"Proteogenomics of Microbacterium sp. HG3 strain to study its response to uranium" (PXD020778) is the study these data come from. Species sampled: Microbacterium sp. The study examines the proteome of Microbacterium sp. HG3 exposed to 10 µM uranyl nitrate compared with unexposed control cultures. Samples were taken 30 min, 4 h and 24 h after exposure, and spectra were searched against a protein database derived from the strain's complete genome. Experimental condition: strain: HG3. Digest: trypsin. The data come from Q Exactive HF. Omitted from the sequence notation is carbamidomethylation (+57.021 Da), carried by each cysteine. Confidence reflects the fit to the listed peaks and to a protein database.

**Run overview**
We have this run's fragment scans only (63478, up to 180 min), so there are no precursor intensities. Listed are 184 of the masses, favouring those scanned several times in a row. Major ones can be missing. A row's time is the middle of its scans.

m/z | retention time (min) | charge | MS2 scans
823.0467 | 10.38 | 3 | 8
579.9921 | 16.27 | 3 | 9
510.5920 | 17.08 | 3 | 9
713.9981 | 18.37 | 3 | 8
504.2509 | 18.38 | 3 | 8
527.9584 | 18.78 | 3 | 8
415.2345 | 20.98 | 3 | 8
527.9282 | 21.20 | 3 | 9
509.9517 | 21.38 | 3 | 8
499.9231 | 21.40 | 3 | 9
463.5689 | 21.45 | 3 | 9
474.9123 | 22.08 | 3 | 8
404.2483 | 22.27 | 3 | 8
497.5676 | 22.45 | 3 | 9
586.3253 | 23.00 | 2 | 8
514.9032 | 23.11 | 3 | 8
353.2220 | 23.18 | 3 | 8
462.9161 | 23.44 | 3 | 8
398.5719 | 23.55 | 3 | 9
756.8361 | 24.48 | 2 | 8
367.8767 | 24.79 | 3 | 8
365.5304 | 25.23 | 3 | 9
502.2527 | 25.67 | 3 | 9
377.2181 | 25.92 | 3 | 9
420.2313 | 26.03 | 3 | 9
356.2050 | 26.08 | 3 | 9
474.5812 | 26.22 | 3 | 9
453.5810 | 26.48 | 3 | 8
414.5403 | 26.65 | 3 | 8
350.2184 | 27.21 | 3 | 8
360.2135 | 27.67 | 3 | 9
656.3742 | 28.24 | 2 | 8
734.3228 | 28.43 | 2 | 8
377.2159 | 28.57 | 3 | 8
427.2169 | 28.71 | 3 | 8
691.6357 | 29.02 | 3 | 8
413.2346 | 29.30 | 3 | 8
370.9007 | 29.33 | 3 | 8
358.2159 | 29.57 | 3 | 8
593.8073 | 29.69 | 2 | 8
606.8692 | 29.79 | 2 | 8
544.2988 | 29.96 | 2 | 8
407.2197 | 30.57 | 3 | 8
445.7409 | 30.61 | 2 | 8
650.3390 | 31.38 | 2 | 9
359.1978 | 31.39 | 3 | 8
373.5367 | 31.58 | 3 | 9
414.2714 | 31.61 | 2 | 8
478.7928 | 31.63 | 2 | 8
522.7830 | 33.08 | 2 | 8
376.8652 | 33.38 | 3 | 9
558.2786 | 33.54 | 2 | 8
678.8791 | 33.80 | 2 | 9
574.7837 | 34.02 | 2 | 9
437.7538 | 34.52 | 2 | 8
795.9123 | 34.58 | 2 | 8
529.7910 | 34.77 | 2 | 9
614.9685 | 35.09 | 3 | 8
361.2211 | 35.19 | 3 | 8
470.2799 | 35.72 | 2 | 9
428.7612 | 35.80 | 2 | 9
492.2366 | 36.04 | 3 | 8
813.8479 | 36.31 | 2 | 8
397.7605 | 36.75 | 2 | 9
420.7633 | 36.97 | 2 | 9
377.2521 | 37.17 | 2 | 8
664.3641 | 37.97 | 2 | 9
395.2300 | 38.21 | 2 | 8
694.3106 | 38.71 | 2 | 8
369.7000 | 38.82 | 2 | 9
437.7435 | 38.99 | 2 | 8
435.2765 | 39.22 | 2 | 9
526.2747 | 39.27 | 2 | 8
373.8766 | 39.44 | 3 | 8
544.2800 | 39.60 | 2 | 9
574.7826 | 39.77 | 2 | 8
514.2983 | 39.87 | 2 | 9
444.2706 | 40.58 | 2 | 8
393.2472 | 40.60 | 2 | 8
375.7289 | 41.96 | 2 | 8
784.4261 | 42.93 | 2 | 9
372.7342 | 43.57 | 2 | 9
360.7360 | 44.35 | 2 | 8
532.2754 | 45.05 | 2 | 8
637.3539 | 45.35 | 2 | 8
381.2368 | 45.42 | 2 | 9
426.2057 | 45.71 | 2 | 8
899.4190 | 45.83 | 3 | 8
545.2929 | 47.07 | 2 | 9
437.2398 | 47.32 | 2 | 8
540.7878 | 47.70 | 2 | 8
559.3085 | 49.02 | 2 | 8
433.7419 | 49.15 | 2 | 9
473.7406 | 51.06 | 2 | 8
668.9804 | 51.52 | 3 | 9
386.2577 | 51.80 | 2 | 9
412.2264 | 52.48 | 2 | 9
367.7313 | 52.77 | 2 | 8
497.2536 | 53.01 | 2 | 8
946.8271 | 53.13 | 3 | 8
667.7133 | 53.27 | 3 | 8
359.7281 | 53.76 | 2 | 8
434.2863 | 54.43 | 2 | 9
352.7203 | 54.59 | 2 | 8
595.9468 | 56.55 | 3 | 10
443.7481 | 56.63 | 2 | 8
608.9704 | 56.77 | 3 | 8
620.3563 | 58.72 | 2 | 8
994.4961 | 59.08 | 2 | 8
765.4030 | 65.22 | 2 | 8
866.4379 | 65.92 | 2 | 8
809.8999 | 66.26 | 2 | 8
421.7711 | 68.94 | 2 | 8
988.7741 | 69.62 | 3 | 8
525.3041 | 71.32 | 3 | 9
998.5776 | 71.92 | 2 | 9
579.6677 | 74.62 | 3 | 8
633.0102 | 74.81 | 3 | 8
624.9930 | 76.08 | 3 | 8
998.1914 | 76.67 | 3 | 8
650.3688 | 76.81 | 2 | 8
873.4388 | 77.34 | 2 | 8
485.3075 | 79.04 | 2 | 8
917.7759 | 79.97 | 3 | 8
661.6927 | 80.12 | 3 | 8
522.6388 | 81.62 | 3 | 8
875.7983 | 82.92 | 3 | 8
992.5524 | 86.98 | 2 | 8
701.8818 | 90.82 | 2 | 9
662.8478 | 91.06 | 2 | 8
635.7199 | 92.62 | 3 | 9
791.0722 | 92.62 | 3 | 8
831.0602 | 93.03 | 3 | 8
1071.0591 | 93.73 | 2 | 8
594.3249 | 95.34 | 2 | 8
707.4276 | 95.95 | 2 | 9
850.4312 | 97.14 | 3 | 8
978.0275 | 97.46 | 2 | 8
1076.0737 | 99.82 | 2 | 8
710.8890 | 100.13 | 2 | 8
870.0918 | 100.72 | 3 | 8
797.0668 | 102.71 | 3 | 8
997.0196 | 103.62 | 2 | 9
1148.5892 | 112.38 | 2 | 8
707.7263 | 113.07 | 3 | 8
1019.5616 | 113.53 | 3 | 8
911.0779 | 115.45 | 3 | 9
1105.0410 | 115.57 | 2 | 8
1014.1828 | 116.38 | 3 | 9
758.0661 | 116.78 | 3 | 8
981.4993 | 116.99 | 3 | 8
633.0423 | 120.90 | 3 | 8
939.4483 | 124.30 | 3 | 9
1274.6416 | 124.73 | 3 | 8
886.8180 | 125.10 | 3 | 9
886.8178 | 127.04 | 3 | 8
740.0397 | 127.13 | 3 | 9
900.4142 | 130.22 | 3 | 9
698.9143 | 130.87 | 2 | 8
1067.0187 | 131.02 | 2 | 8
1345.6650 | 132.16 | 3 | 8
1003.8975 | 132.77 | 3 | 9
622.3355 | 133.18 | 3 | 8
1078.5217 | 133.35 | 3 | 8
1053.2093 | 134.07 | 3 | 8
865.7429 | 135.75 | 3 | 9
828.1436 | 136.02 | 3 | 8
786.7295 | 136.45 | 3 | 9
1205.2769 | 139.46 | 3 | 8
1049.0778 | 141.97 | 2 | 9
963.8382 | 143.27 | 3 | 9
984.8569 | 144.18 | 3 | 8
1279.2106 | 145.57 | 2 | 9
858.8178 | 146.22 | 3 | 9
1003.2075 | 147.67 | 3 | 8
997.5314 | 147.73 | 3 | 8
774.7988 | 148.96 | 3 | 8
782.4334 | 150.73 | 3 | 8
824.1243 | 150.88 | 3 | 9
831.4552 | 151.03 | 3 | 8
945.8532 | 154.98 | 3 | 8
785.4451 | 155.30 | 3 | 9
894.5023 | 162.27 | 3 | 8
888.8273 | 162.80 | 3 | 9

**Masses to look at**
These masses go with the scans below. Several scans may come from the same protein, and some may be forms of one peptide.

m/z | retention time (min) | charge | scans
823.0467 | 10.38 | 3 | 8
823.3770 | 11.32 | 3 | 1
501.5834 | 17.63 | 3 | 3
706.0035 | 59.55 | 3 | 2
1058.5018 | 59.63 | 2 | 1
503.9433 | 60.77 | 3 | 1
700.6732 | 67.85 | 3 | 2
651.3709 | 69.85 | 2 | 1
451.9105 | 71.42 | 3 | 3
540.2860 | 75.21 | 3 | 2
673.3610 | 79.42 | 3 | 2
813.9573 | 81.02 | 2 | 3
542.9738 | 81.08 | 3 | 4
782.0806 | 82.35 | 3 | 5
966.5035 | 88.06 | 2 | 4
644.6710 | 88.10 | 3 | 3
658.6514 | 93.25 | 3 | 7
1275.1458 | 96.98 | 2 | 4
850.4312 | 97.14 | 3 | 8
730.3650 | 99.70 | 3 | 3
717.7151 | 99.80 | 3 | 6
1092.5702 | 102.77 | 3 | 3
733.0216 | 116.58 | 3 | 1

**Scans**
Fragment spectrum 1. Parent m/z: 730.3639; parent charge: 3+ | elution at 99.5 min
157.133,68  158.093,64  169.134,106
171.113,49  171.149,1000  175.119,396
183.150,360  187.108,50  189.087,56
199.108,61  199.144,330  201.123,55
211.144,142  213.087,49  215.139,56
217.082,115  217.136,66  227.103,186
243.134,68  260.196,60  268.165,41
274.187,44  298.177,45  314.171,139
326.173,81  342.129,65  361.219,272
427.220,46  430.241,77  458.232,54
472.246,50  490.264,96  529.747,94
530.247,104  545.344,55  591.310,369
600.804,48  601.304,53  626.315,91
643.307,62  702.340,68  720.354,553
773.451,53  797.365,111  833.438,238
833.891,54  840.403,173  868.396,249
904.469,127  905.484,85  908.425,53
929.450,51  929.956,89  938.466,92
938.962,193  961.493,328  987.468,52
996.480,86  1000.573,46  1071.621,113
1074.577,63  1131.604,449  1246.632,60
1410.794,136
Fragment assignments: -
Top hit: unassigned

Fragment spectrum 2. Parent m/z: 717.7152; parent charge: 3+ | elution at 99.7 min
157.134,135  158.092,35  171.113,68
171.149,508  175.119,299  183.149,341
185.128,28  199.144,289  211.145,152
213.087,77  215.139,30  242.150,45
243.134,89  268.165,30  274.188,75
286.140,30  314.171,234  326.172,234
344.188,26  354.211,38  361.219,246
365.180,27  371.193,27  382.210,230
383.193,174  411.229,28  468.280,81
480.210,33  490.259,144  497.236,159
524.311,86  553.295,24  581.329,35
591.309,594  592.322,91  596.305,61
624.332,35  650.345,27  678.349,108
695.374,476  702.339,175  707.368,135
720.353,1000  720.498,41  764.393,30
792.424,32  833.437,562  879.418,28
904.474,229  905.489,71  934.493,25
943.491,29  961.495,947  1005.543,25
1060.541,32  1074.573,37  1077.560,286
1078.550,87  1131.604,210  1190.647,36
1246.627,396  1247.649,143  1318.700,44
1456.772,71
Fragment assignments: y1 175.119 | y2 274.188 | y3 361.219 | y4 490.259 | y5 591.309 | y6 720.353 | y7 833.437 | y8 904.474 | y9 961.495 | y10 1074.573 | y11 1131.604 | y12 1246.627 | y14 1456.772 | b2 199.144 | b3 314.171 | b5 524.311 | b6 581.329 | b7 695.374 | b8 792.424 | b11 1077.560 | b12 1190.647 | b14 1318.700 | y1-NH3 158.092 | y6-H2O 702.339 | y9-H2O 943.491 | b7-NH3 678.349 | b11-NH3 1060.541 | a2 171.149 | internal AI-CO 157.134 | internal LG 171.113 | internal PL-CO 183.149 | internal AI 185.128 | internal PL 211.145 | internal DP 213.087 | internal IE-CO 215.139 | internal LGA 242.150 | internal IE 243.134 | internal PLG 268.165 | internal IDG 286.140 | internal DPL 326.172 | internal GAIE 371.193 | internal PLGN 382.210 | internal DPLG 383.193 | internal PIDGLG 553.295
Top hit: VVDPLGNPIDGLGAIETESVR, 99%
Source protein: F0F1 ATP synthase subunit alpha (atpA, A0ACD4B1R8, Microbacterium maritypicum)

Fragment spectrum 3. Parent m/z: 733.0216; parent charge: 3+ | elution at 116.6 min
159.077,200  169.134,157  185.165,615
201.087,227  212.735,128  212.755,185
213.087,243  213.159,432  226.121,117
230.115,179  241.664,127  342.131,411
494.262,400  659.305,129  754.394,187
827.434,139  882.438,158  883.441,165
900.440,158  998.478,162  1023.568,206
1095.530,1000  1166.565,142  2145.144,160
Fragment assignments: y4 494.262 | y7 883.441 | y8 998.478 | y9 1095.530 | y10 1166.565 | b2 159.077 | b3 230.115 | b8 659.305 | b11 900.440 | b11-H2O 882.438 | internal EA 201.087 | internal PD 213.087 | internal PDE 342.131
Top hit: TGAADAATIAGMAPDEFLEAFK, 90%

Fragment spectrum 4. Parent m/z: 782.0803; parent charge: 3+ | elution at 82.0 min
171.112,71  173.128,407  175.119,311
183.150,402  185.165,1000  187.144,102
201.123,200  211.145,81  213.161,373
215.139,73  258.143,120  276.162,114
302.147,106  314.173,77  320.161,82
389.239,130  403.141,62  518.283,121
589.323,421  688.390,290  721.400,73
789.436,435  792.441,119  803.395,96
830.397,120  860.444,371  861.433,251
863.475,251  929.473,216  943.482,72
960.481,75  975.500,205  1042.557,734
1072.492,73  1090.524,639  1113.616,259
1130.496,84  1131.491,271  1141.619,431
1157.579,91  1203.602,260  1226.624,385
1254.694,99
Fragment assignments: y3 389.239 | y4 518.283 | y5 589.323 | y6 688.390 | y7 789.436 | y9 975.500 | y10 1090.524 | y11 1203.602 | b2 213.161 | b9 1042.557 | b10 1141.619 | b11 1254.694 | y2-H2O 258.143 | a2 185.165 | internal VA 171.112 | internal TV-CO 173.128 | internal TL-CO 187.144 | internal TV 201.123 | internal TL 215.139 | internal AEL 314.173
Top hit: VLETLRDTNVLDDATVAELEK, 55%; else VLDTLRETNVLDDATVAELEK, 45%
The evidence is split between these peptides.
Source protein: F0F1 ATP synthase subunit alpha (atpA, A0ACD4B1R8, Microbacterium maritypicum), if the peptide is right

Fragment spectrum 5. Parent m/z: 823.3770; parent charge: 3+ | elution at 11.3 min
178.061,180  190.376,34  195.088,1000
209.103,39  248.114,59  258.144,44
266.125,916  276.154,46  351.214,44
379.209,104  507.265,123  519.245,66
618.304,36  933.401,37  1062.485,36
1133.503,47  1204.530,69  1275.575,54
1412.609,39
Fragment assignments: y2 276.154 | y4 519.245 | y5 618.304 | y8 933.401 | y10 1133.503 | y11 1204.530 | y12 1275.575 | y13 1412.609 | b2 195.088 | b3 266.125 | b4 379.209 | b6 507.265 | y2-H2O 258.144 | b3-H2O 248.114 | a4 351.214 | internal HA 209.103
Top hit: GHAIGAPGHEEHAAAEAEDVNQ(deam)EK, 55%; else GHAIGAPGHEEHAAAEAEDVN(deam)QEK, 40%
Localization is not certain.
Source protein: F0F1 ATP synthase subunit alpha (atpA, A0ACD4B1R8, Microbacterium maritypicum)

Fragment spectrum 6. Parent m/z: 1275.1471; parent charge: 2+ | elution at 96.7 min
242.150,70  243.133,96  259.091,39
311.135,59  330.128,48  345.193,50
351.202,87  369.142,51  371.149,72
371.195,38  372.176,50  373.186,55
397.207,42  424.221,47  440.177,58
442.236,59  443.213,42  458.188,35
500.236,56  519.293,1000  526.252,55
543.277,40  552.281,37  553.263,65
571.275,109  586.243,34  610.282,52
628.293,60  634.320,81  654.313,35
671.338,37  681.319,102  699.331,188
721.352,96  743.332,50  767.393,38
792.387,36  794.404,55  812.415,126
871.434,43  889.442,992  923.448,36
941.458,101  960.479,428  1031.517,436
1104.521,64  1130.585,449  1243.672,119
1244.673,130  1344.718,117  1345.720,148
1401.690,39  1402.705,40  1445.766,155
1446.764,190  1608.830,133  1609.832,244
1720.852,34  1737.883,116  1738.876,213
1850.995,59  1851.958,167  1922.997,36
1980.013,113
Fragment assignments: y3 351.202 | y5 519.293 | y6 634.320 | y7 721.352 | y8 792.387 | y9 889.442 | y10 960.479 | y11 1031.517 | y12 1130.585 | y13 1243.672 | y14 1344.718 | y15 1445.766 | y16 1608.830 | y17 1737.883 | b3 242.150 | b4 371.195 | b5 500.236 | b6 571.275 | b7 628.293 | b8 699.331 | b9 812.415 | b10 941.458 | b11 1104.521 | y9-H2O 871.434 | y17-NH3 1720.852 | b6-H2O 553.263 | b7-H2O 610.282 | b8-H2O 681.319 | b9-H2O 794.404 | b10-H2O 923.448 | b14-H2O 1401.690 | a6 543.277 | a8 671.338 | internal LE 243.133 | internal EE 259.091 | internal EEA 330.128 | internal LEE 372.176 | internal PAGF 373.186 | internal ALEE 443.213 | y13 M+1 1244.673 | y14 M+1 1345.720 | b14-H2O M+1 1402.705 | y15 M+1 1446.764 | y16 M+1 1609.832 | y17 M+1 1738.876
Top hit: GALEEAGALEYTTIVAAPASDPAGFK, 99%
Source protein: F0F1 ATP synthase subunit alpha (atpA, A0ACD4B1R8, Microbacterium maritypicum)

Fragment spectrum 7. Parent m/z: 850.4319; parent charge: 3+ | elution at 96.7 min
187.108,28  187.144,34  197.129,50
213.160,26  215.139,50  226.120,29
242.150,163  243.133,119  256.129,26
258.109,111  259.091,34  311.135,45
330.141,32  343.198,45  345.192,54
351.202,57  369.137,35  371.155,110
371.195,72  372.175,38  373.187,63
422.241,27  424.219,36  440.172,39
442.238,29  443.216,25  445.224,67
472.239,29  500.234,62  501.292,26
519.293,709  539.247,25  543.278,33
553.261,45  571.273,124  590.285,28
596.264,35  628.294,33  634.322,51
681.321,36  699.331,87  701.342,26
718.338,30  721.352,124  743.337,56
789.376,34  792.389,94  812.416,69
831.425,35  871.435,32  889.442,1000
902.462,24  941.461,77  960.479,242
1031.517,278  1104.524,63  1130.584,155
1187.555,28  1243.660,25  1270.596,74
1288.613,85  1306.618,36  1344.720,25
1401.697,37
The same neutral mass as scan 6, in a different charge state and at about the same time. Recurring here: scan 6's y7, y8, y9, y10, y11, y12, y13 and y14.
Fragment assignments: y3 351.202 | y4 422.241 | y5 519.293 | y6 634.322 | y7 721.352 | y8 792.389 | y9 889.442 | y9 2+ 445.224 | y10 960.479 | y11 1031.517 | y12 1130.584 | y13 1243.660 | y14 1344.720 | y25 3+ 831.425 | b3 242.150 | b4 371.195 | b5 500.234 | b6 571.273 | b7 628.294 | b8 699.331 | b9 812.416 | b10 941.461 | b11 1104.524 | b13 1306.618 | y9-H2O 871.435 | b6-H2O 553.261 | b8-H2O 681.321 | b12-H2O 1187.555 | b13-H2O 1288.613 | b14-H2O 1401.697 | a4 343.198 | a5 472.239 | a6 543.278 | internal TI-CO 187.144 | internal TI-H2O 197.129 | internal IV 213.160 | internal TI 215.139 | internal PAG 226.120 | internal LE 243.133 | internal PAS 256.129 | internal EAG 258.109 | internal EE 259.091 | internal PASD 371.155 | internal LEE 372.175 | internal PAGF 373.187 | internal ALEE 443.216 | internal PASDPA 539.247
Top hit: GALEEAGALEYTTIVAAPASDPAGFK, 99%
Source protein: F0F1 ATP synthase subunit alpha (atpA, A0ACD4B1R8, Microbacterium maritypicum)

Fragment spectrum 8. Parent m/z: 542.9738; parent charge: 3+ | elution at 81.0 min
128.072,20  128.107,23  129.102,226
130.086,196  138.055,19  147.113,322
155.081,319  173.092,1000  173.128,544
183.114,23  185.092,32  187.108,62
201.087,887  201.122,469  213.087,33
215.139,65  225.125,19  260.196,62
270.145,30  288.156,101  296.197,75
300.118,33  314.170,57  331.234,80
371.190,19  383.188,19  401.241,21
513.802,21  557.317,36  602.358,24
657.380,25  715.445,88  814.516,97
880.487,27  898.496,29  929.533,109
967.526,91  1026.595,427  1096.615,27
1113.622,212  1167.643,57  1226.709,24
Fragment assignments: y1 147.113 | y2 260.196 | y3 331.234 | y5 602.358 | y6 715.445 | y7 814.516 | y8 929.533 | y9 1026.595 | y9 2+ 513.802 | y10 1113.622 | y10 2+ 557.317 | y11 1226.709 | y12 2+ 657.380 | b2 201.087 | b3 314.170 | y1-H2O 129.102 | y1-NH3 130.086 | y10-NH3 1096.615 | b4-H2O 383.188 | a2 173.092 | internal LS-CO 173.128 | internal LS-H2O 183.114 | internal SP 185.092 | internal LS 201.122 | internal PD 213.087 | internal SIS-H2O 270.145 | internal SIS 288.156 | internal SPD 300.118 | internal LSIS 401.241
Top hit: AELSISPDVIRDALK, 99%
Source protein: F0F1 ATP synthase subunit alpha (atpA, A0ACD4B1R8, Microbacterium maritypicum)

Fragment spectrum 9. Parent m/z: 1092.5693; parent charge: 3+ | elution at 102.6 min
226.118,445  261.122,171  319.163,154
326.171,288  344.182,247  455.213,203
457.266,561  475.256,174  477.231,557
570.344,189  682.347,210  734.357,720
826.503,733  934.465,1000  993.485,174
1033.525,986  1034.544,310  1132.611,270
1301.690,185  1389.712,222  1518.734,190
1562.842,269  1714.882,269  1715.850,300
Fragment assignments: y3 319.163 | y5 477.231 | y7 734.357 | y9 934.465 | y10 1033.525 | y11 1132.611 | y13 1389.712 | y14 1518.734 | y16 1714.882 | b3 344.182 | b4 457.266 | b5 570.344 | b7 826.503 | b11 1301.690 | b3-H2O 326.171 | internal QP 226.118 | internal PY 261.122 | internal PVEE 455.213 | internal PVEEQV 682.347
Top hit: LTELLKQPQYSPYPVEEQVVSIWAGTN(deam)GK, 95%
Source protein: F0F1 ATP synthase subunit alpha (atpA, A0ACD4B1R8, Microbacterium maritypicum)

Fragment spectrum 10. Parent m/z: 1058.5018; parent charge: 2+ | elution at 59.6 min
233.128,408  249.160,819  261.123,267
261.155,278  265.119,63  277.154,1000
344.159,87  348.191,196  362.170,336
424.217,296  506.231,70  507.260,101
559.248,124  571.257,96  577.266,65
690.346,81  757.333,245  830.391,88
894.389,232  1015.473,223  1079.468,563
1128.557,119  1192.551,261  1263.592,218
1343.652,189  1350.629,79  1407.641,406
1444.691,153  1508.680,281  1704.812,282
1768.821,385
Fragment assignments: y3 261.155 | y4 424.217 | y5 571.257 | y6 757.333 | y7 894.389 | y9 1079.468 | y10 1192.551 | y11 1263.592 | y12 1350.629 | y13 1407.641 | y14 1508.680 | y16 1768.821 | b2 277.154 | b3 348.191 | y7-CH4SO 830.391 | y9-CH4SO 1015.473 | y10-CH4SO 1128.557 | y13-CH4SO 1343.652 | y14-CH4SO 1444.691 | y16-CH4SO 1704.812 | a2 249.160 | internal PY-CO 233.128 | internal PY 261.123 | internal YT 265.119 | internal PYT-H2O 344.159 | internal PYT 362.170
Top hit: YLAPYTGSAIGQHWM(ox)YGGK, 99%
Source protein: F0F1 ATP synthase subunit alpha (atpA, A0ACD4B1R8, Microbacterium maritypicum)

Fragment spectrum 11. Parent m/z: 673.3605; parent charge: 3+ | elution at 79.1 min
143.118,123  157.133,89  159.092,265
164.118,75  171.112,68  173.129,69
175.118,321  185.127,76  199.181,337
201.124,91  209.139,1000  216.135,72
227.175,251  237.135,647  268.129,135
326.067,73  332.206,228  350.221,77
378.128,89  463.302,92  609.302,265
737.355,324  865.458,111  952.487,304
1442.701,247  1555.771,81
Fragment assignments: y1 175.118 | y5 609.302 | y6 737.355 | y7 865.458 | y8 952.487 | y12 1442.701 | y13 1555.771 | b2 237.135 | b3 350.221 | b4 463.302 | b3-H2O 332.206 | a2 209.139 | internal LS-CO 173.129 | internal LI-CO 199.181 | internal LS 201.124 | internal SK 216.135 | internal LI 227.175 | internal FDD 378.128
Top hit: HVLIIFDDLSKQAEAYR, 99%
Source protein: F0F1 ATP synthase subunit alpha (atpA, A0ACD4B1R8, Microbacterium maritypicum)

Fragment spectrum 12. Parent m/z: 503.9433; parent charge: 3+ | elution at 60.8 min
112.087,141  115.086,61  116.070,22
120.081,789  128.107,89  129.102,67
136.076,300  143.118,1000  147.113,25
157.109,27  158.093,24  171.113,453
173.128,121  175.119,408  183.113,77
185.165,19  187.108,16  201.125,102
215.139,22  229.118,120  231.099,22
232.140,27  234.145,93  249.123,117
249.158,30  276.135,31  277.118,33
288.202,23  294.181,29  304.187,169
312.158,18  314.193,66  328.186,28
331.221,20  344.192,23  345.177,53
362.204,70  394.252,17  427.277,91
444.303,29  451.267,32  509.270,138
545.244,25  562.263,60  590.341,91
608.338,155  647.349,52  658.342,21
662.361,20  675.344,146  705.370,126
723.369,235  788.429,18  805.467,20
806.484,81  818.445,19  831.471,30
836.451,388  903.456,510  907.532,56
Fragment assignments: y1 175.119 | y2 331.221 | y3 444.303 | y4 2+ 304.187 | b2 277.118 | b4 562.263 | b5 675.344 | b6 788.429 | b7 903.456 | y1-H2O 157.109 | y1-NH3 158.093 | y2-NH3 314.193 | y3-NH3 427.277 | y4-NH3 590.341 | y5-NH3 705.370 | y6-NH3 818.445 | a2 249.123 | a5 647.349 | internal LD-CO 201.125 | internal LD 229.118 | R-NH3 immonium 112.087 | F immonium 120.081 | Y immonium 136.076
Top hit: FERELLDYLRR, 99%
Source protein: F0F1 ATP synthase subunit alpha (atpA, A0ACD4B1R8, Microbacterium maritypicum)
Probable second peptide in the scan: AVLDVFQSK (2+, m/z 503.78): y1 147.113 | b2 171.113 | y2 234.145 | y3 362.204 | y4 509.270 | y5 608.338 | y6 723.369 | y7 836.451

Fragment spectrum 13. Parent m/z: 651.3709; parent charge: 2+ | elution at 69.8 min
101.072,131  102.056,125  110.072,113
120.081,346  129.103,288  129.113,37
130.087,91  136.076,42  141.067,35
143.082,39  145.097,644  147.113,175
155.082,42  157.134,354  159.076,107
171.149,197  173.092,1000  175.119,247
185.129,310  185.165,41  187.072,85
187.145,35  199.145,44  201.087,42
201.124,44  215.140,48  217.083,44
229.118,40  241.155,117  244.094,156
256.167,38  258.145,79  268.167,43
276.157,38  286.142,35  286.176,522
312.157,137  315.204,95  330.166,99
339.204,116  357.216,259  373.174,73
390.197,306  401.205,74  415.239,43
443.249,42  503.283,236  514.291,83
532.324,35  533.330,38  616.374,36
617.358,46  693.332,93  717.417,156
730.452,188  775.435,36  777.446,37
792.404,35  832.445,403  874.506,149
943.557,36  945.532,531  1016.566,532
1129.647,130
Fragment assignments: y1 147.113 | y2 276.157 | y3 390.197 | y4 503.283 | y5 616.374 | y6 717.417 | y7 832.445 | y8 945.532 | y9 1016.566 | y10 1129.647 | b2 173.092 | b3 286.176 | b4 357.216 | y1-H2O 129.103 | y1-NH3 130.087 | y2-H2O 258.145 | y3-NH3 373.174 | b2-H2O 155.082 | b3-H2O 268.167 | b4-H2O 339.204 | a2 145.097 | internal AI-CO 157.134 | internal AI 185.129 | internal TI-CO 187.145 | internal ID-CO 201.124 | internal TI 215.140 | internal DT 217.083 | internal ID 229.118 | internal NQ(deam) 244.094 | internal AIA 256.167 | internal IDT-H2O 312.157 | internal IDT 330.166 | internal AIDT 401.205 | internal IDTI 443.249
Top hit: TAIAIDTIINQ(deam)K, 98%
Source protein: F0F1 ATP synthase subunit alpha (atpA, A0ACD4B1R8, Microbacterium maritypicum)

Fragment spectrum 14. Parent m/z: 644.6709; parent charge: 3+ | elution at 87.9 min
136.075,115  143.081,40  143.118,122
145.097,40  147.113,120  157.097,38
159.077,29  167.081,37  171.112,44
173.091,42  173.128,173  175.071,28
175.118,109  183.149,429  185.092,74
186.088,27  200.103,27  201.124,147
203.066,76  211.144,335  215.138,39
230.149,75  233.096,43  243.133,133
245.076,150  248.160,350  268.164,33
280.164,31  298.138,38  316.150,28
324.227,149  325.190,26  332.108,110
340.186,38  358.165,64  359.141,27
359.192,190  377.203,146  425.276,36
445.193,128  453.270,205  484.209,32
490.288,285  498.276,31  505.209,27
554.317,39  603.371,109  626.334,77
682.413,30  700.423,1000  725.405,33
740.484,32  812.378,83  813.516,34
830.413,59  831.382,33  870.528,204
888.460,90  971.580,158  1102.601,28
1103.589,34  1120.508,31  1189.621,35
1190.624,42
Fragment assignments: y1 147.113 | y2 248.160 | y3 377.203 | y4 490.288 | y5 603.371 | y6 700.423 | y8 870.528 | y9 971.580 | b2 201.124 | b3 316.150 | b4 445.193 | y2-H2O 230.149 | y3-H2O 359.192 | y6-H2O 682.413 | b3-H2O 298.138 | b9-H2O 812.378 | a2 173.128 | internal LG-CO 143.118 | internal TG 159.077 | internal LG 171.112 | internal SD-CO 175.071 | internal LP-CO 183.149 | internal GAG 186.088 | internal SD 203.066 | internal LP 211.144 | internal EL-CO 215.138 | internal MT 233.096 | internal EL 243.133 | internal DE 245.076 | internal GLP 268.164 | internal LPI 324.227 | internal SDE 332.108 | internal PIIE 453.270 | internal PIIET 554.317
Top hit: LSDELGAGSMTGLPIIETK, 99%
Source protein: F0F1 ATP synthase subunit alpha (atpA, A0ACD4B1R8, Microbacterium maritypicum)

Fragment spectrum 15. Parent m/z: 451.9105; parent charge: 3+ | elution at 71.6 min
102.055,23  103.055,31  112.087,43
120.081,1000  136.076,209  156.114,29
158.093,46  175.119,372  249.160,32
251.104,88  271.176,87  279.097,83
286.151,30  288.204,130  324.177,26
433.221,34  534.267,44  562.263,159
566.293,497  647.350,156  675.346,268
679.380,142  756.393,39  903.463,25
Relative to scan 12, the neutral mass is about 156.10 Da lighter. Recurring here: scan 12's b4, b5, b7 and y1. Moved by the same mass: scan 12's y3 to 288.204 (y2 here).
Fragment assignments: y1 175.119 | y2 288.204 | y4 566.293 | y5 679.380 | b3 433.221 | b4 562.263 | b5 675.346 | b7 903.463 | y1-NH3 158.093 | y2-NH3 271.176 | a4 534.267 | a5 647.350 | internal DY-CO 251.104 | internal DY 279.097 | internal ER 286.151 | E immonium 102.055 | R-NH3 immonium 112.087 | F immonium 120.081 | Y immonium 136.076
Top hit: FERELLDYLR, 99%
Source protein: F0F1 ATP synthase subunit alpha (atpA, A0ACD4B1R8, Microbacterium maritypicum)

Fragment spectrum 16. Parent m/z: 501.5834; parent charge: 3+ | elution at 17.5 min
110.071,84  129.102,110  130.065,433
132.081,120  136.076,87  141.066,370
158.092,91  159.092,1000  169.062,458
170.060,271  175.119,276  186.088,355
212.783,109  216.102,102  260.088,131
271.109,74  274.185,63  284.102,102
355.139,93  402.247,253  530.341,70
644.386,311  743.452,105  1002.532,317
Fragment assignments: y1 175.119 | y2 274.185 | y3 402.247 | y4 530.341 | y5 644.386 | y6 743.452 | y9 1002.532 | b2 186.088 | b2-NH3 169.062 | b3-NH3 355.139 | a2 158.092 | internal SGD 260.088 | W immonium 159.092
Top hit: ANWESGDVNKQVR, 99%
Source protein: F0F1 ATP synthase subunit alpha (atpA, A0ACD4B1R8, Microbacterium maritypicum)

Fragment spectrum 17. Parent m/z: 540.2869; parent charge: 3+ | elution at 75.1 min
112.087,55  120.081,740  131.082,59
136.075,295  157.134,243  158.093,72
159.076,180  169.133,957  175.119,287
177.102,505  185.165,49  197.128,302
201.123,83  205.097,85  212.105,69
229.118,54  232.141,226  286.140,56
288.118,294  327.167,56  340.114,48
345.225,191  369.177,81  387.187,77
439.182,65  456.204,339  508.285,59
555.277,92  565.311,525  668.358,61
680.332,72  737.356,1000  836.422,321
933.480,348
Fragment assignments: y1 175.119 | y2 232.141 | y3 345.225 | y4 508.285 | y5 565.311 | y6 680.332 | y7 737.356 | y7 2+ 369.177 | y8 836.422 | y9 933.480 | b2 159.076 | b3 288.118 | b4 387.187 | y1-NH3 158.093 | b7-H2O 668.358 | a2 131.082 | internal VP-CO 169.133 | internal VP 197.128 | internal LS 201.123 | internal EV 229.118 | internal GEV 286.140 | R-NH3 immonium 112.087 | Y immonium 136.075
Top hit: TGEVLSVPVGDGYLGR, 99%
Source protein: F0F1 ATP synthase subunit alpha (atpA, A0ACD4B1R8, Microbacterium maritypicum)

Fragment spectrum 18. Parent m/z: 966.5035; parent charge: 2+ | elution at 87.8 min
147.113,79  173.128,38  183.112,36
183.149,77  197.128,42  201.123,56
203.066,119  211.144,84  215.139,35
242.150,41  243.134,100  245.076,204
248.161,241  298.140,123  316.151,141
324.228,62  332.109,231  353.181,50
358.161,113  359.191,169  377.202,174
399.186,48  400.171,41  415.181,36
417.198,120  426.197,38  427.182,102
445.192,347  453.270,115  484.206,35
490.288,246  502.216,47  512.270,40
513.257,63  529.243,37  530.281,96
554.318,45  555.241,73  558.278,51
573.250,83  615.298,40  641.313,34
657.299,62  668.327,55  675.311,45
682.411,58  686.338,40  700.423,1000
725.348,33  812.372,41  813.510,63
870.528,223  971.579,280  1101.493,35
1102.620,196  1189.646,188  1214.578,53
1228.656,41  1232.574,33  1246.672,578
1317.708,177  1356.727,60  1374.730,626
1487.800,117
Same neutral mass as scan 14, in a different charge state and at about the same time. The peaks in common include that scan's b4, y1, y2, y3, y4, y6, y8 and y9.
Fragment assignments: y1 147.113 | y2 248.161 | y3 377.202 | y4 490.288 | y6 700.423 | y7 813.510 | y8 870.528 | y9 971.579 | y10 1102.620 | y11 1189.646 | y12 1246.672 | y13 1317.708 | y14 1374.730 | y15 1487.800 | b2 201.123 | b3 316.151 | b4 445.192 | b5 558.278 | b6 615.298 | b7 686.338 | b13 1232.574 | y3-H2O 359.191 | y6-H2O 682.411 | y12-H2O 1228.656 | y14-H2O 1356.727 | b2-H2O 183.112 | b3-H2O 298.140 | b4-H2O 427.182 | b7-H2O 668.327 | b8-H2O 725.348 | b9-H2O 812.372 | b12-H2O 1101.493 | b13-H2O 1214.578 | a2 173.128 | a4 417.198 | a5 530.281 | internal LP-CO 183.149 | internal SD 203.066 | internal LP 211.144 | internal EL-CO 215.139 | internal LGA 242.150 | internal EL 243.134 | internal DE 245.076 | internal LPI 324.228 | internal SDE 332.109 | internal DEL 358.161 | internal DELG 415.181 | internal PIIE 453.270 | internal PIIET 554.318
Top hit: LSDELGAGSMTGLPIIETK, 99%
Source protein: F0F1 ATP synthase subunit alpha (atpA, A0ACD4B1R8, Microbacterium maritypicum)

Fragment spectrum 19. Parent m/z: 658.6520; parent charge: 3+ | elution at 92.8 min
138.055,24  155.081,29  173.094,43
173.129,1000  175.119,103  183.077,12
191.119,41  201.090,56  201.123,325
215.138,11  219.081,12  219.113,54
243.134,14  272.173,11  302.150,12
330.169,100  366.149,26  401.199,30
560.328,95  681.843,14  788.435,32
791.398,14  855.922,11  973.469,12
Fragment assignments: y1 175.119 | y5 560.328 | y7 788.435 | b2 201.123 | b3 330.169 | b4 401.199 | y9-NH3 973.469 | a2 173.129 | internal AF-CO 191.119 | internal LE-CO 215.138 | internal AM(ox) 219.081 | internal AF 219.113 | internal LE 243.134 | internal FAM(ox) 366.149
Top hit: SLEAFAM(ox)FASDLDAASRR, 90%
Source protein: F0F1 ATP synthase subunit alpha (atpA, A0ACD4B1R8, Microbacterium maritypicum)

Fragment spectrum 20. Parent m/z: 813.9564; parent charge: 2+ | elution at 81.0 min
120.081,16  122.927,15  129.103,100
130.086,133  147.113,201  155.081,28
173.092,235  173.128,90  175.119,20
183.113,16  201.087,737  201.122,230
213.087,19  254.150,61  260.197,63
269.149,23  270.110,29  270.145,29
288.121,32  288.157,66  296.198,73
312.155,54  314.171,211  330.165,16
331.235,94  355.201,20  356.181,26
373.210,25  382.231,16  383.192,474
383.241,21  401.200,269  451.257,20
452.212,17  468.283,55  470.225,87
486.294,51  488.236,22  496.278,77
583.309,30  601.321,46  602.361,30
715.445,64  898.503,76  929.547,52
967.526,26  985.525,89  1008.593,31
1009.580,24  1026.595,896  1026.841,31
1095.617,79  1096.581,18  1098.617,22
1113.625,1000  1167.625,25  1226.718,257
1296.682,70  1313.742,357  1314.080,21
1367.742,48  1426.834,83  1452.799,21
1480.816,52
Same neutral mass as scan 8, at another charge and at about the same time. Recurring here: scan 8's y2, y3, y5, y6, y8, y9, y10 and y11.
Fragment assignments: y1 147.113 | y2 260.197 | y3 331.235 | y5 602.361 | y6 715.445 | y8 929.547 | y9 1026.595 | y10 1113.625 | y11 1226.718 | y12 1313.742 | y13 1426.834 | b2 201.087 | b3 314.171 | b4 401.200 | b6 601.321 | b12 1296.682 | b13 1367.742 | b14 1480.816 | y1-H2O 129.103 | y1-NH3 130.086 | y9-H2O 1008.593 | y9-NH3 1009.580 | y10-H2O 1095.617 | y10-NH3 1096.581 | b4-H2O 383.192 | b5-H2O 496.278 | b6-H2O 583.309 | a2 173.092 | a4 373.210 | a14 1452.799 | internal LS-CO 173.128 | internal LS-H2O 183.113 | internal LS 201.122 | internal PD 213.087 | internal SIS-H2O 270.145 | internal SIS 288.157 | internal PDV 312.155 | internal ELS 330.165
Top hit: AELSISPDVIRDALK, 99%
Source protein: F0F1 ATP synthase subunit alpha (atpA, A0ACD4B1R8, Microbacterium maritypicum)

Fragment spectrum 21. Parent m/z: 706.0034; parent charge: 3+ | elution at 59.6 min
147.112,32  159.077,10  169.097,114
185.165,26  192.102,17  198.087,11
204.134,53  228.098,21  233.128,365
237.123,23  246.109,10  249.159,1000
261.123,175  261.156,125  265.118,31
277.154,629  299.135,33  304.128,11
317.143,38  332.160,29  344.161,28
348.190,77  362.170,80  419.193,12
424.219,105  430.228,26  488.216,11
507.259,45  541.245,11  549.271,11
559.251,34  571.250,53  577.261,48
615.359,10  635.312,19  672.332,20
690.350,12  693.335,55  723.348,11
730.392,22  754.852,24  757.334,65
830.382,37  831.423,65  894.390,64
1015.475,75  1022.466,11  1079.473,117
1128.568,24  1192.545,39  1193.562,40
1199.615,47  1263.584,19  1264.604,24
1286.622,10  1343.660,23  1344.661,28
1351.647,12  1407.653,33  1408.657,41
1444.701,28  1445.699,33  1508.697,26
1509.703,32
The same neutral mass as scan 10, in a different charge state and at about the same time. The peaks in common include that scan's y5, y6, y7, y9, y10, y11, y13 and y14.
Fragment assignments: y1 147.112 | y2 204.134 | y3 261.156 | y4 424.219 | y5 571.250 | y6 757.334 | y7 894.390 | y9 1079.473 | y10 1192.545 | y11 1263.584 | y13 1407.653 | y14 1508.697 | y14 2+ 754.852 | b2 277.154 | b3 348.190 | y5-CH4SO 507.259 | y6-CH4SO 693.335 | y9-CH4SO 1015.475 | y12-CH4SO 1286.622 | y14-CH4SO 1444.701 | a2 249.159 | internal TG 159.077 | internal AP 169.097 | internal TGS-H2O 228.098 | internal PY-CO 233.128 | internal YT-CO 237.123 | internal TGS 246.109 | internal PY 261.123 | internal YT 265.118 | internal TGSA 317.143 | internal APY 332.160 | internal PYT-H2O 344.161 | internal PYT 362.170 | internal PYTG 419.193 | internal PYTGSA 577.261 | y13 M+1 1408.657 | y14-CH4SO M+1 1445.699 | y14 M+1 1509.703
Top hit: YLAPYTGSAIGQHWM(ox)YGGK, 99%
Source protein: F0F1 ATP synthase subunit alpha (atpA, A0ACD4B1R8, Microbacterium maritypicum)

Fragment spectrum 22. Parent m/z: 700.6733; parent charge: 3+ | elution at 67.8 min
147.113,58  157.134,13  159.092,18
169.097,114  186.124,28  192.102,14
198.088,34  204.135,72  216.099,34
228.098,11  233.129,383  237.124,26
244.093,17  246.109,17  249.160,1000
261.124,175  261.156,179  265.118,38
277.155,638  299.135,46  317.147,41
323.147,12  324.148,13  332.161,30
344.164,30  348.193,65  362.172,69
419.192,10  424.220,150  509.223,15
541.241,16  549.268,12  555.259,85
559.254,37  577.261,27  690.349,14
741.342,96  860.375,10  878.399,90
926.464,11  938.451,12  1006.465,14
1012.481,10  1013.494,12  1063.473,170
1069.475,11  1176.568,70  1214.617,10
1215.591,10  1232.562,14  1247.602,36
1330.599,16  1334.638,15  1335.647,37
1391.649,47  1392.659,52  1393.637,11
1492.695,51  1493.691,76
Compared with scan 21, this peptide measures about 15.99 Da lighter. Shared peaks include scan 21's b2, b3, y1, y2, y3 and y4. Moved by the same mass: scan 21's y5 to 555.259, y6 to 741.342, y7 to 878.399, y9 to 1063.473, y10 to 1176.568.
Fragment assignments: y1 147.113 | y2 204.135 | y3 261.156 | y4 424.220 | y5 555.259 | y6 741.342 | y7 878.399 | y8 1006.465 | y9 1063.473 | y10 1176.568 | y11 1247.602 | y12 1334.638 | y13 1391.649 | y14 1492.695 | b2 277.155 | b3 348.193 | y2-H2O 186.124 | a2 249.160 | internal AP 169.097 | internal GSA-H2O 198.088 | internal GSA 216.099 | internal TGS-H2O 228.098 | internal PY-CO 233.129 | internal YT-CO 237.124 | internal TGS 246.109 | internal PY 261.124 | internal YT 265.118 | internal TGSA 317.147 | internal GQH 323.147 | internal HW 324.148 | internal APY 332.161 | internal PYT-H2O 344.164 | internal PYT 362.172 | internal PYTG 419.192 | internal GQHW 509.223 | internal PYTGSA 577.261 | W immonium 159.092 | y13 M+1 1392.659 | y14 M+1 1493.691
Top hit: YLAPYTGSAIGQHWMYGGK, 99%
Source protein: F0F1 ATP synthase subunit alpha (atpA, A0ACD4B1R8, Microbacterium maritypicum)

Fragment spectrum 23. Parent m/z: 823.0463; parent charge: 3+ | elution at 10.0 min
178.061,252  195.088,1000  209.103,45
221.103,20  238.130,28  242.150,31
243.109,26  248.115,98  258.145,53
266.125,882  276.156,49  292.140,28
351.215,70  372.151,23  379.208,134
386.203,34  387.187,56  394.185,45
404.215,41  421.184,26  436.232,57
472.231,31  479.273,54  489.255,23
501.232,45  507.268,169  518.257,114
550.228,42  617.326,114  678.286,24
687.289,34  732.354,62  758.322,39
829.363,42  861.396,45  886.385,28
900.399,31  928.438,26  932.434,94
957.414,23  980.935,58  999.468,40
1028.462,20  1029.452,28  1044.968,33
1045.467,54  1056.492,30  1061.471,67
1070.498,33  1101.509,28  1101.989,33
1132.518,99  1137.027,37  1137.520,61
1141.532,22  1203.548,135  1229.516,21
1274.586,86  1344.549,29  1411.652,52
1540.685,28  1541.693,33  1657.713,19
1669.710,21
Fragment assignments: y2 276.156 | y3 404.215 | y4 518.257 | y5 617.326 | y6 732.354 | y7 861.396 | y8 932.434 | y9 1061.471 | y10 1132.518 | y11 1203.548 | y12 1274.586 | y13 1411.652 | y14 1540.685 | y18 2+ 980.935 | y20 2+ 1044.968 | y21 2+ 1101.509 | y22 2+ 1137.027 | b2 195.088 | b3 266.125 | b4 379.208 | b5 436.232 | b6 507.268 | b11 1056.492 | y2-H2O 258.145 | y3-H2O 386.203 | y3-NH3 387.187 | y4-NH3 501.232 | b3-H2O 248.115 | b6-H2O 489.255 | a3 238.130 | a4 351.215 | a6 479.273 | internal HA 209.103 | internal AIG 242.150 | internal NQ 243.109 | internal PGH 292.140 | internal NQE 372.151 | internal PGHE 421.184 | internal PGHEE 550.228 | internal PGHEEH 687.289 | y20 2+ M+1 1045.467 | y22 2+ M+1 1137.520 | y14 M+1 1541.693
Top hit: GHAIGAPGHEEHAAAEAEDVNQEK, 99%
Source protein: F0F1 ATP synthase subunit alpha (atpA, A0ACD4B1R8, Microbacterium maritypicum)

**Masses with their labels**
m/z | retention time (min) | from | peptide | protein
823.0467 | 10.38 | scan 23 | GHAIGAPGHEEHAAAEAEDVNQEK | atpA
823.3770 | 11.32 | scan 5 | GHAIGAPGHEEHAAAEAEDVNQ(deam)EK (site uncertain) | atpA
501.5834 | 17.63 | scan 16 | ANWESGDVNKQVR | atpA
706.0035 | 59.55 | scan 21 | YLAPYTGSAIGQHWM(ox)YGGK | atpA
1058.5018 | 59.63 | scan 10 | YLAPYTGSAIGQHWM(ox)YGGK | atpA
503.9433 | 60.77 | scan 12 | FERELLDYLRR | atpA
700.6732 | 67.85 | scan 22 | YLAPYTGSAIGQHWMYGGK | atpA
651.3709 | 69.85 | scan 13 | TAIAIDTIINQ(deam)K | atpA
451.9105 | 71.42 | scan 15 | FERELLDYLR | atpA
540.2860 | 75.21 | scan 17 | TGEVLSVPVGDGYLGR | atpA
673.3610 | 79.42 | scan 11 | HVLIIFDDLSKQAEAYR | atpA
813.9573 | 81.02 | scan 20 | AELSISPDVIRDALK | atpA
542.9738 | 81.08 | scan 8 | AELSISPDVIRDALK | atpA
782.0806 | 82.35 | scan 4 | VLETLRDTNVLDDATVAELEK (uncertain) | atpA, if the peptide is right
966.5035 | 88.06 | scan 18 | LSDELGAGSMTGLPIIETK | atpA
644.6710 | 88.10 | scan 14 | LSDELGAGSMTGLPIIETK | atpA
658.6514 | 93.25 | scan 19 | SLEAFAM(ox)FASDLDAASRR | atpA
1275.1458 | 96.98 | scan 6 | GALEEAGALEYTTIVAAPASDPAGFK | atpA
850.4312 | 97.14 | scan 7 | GALEEAGALEYTTIVAAPASDPAGFK | atpA
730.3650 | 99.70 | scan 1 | not assigned | -
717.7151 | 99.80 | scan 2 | VVDPLGNPIDGLGAIETESVR | atpA
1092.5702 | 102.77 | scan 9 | LTELLKQPQYSPYPVEEQVVSIWAGTN(deam)GK | atpA
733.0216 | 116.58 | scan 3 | TGAADAATIAGMAPDEFLEAFK | -

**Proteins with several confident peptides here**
- Scans 2, 5, 6, 7, 8, 9, 10, 11, 12, 13, 14, 15, 16, 17, 18, 19, 20, 21, 22 and 23: 14 peptides of F0F1 ATP synthase subunit alpha (atpA, A0ACD4B1R8, Microbacterium maritypicum). These scans cover residues 2-16, 95-131, 180-204, 222-283, 316-334, 403-420, 428-456, 468-478 and 516-539 of its 546 residues. Scan 4 may belong here too.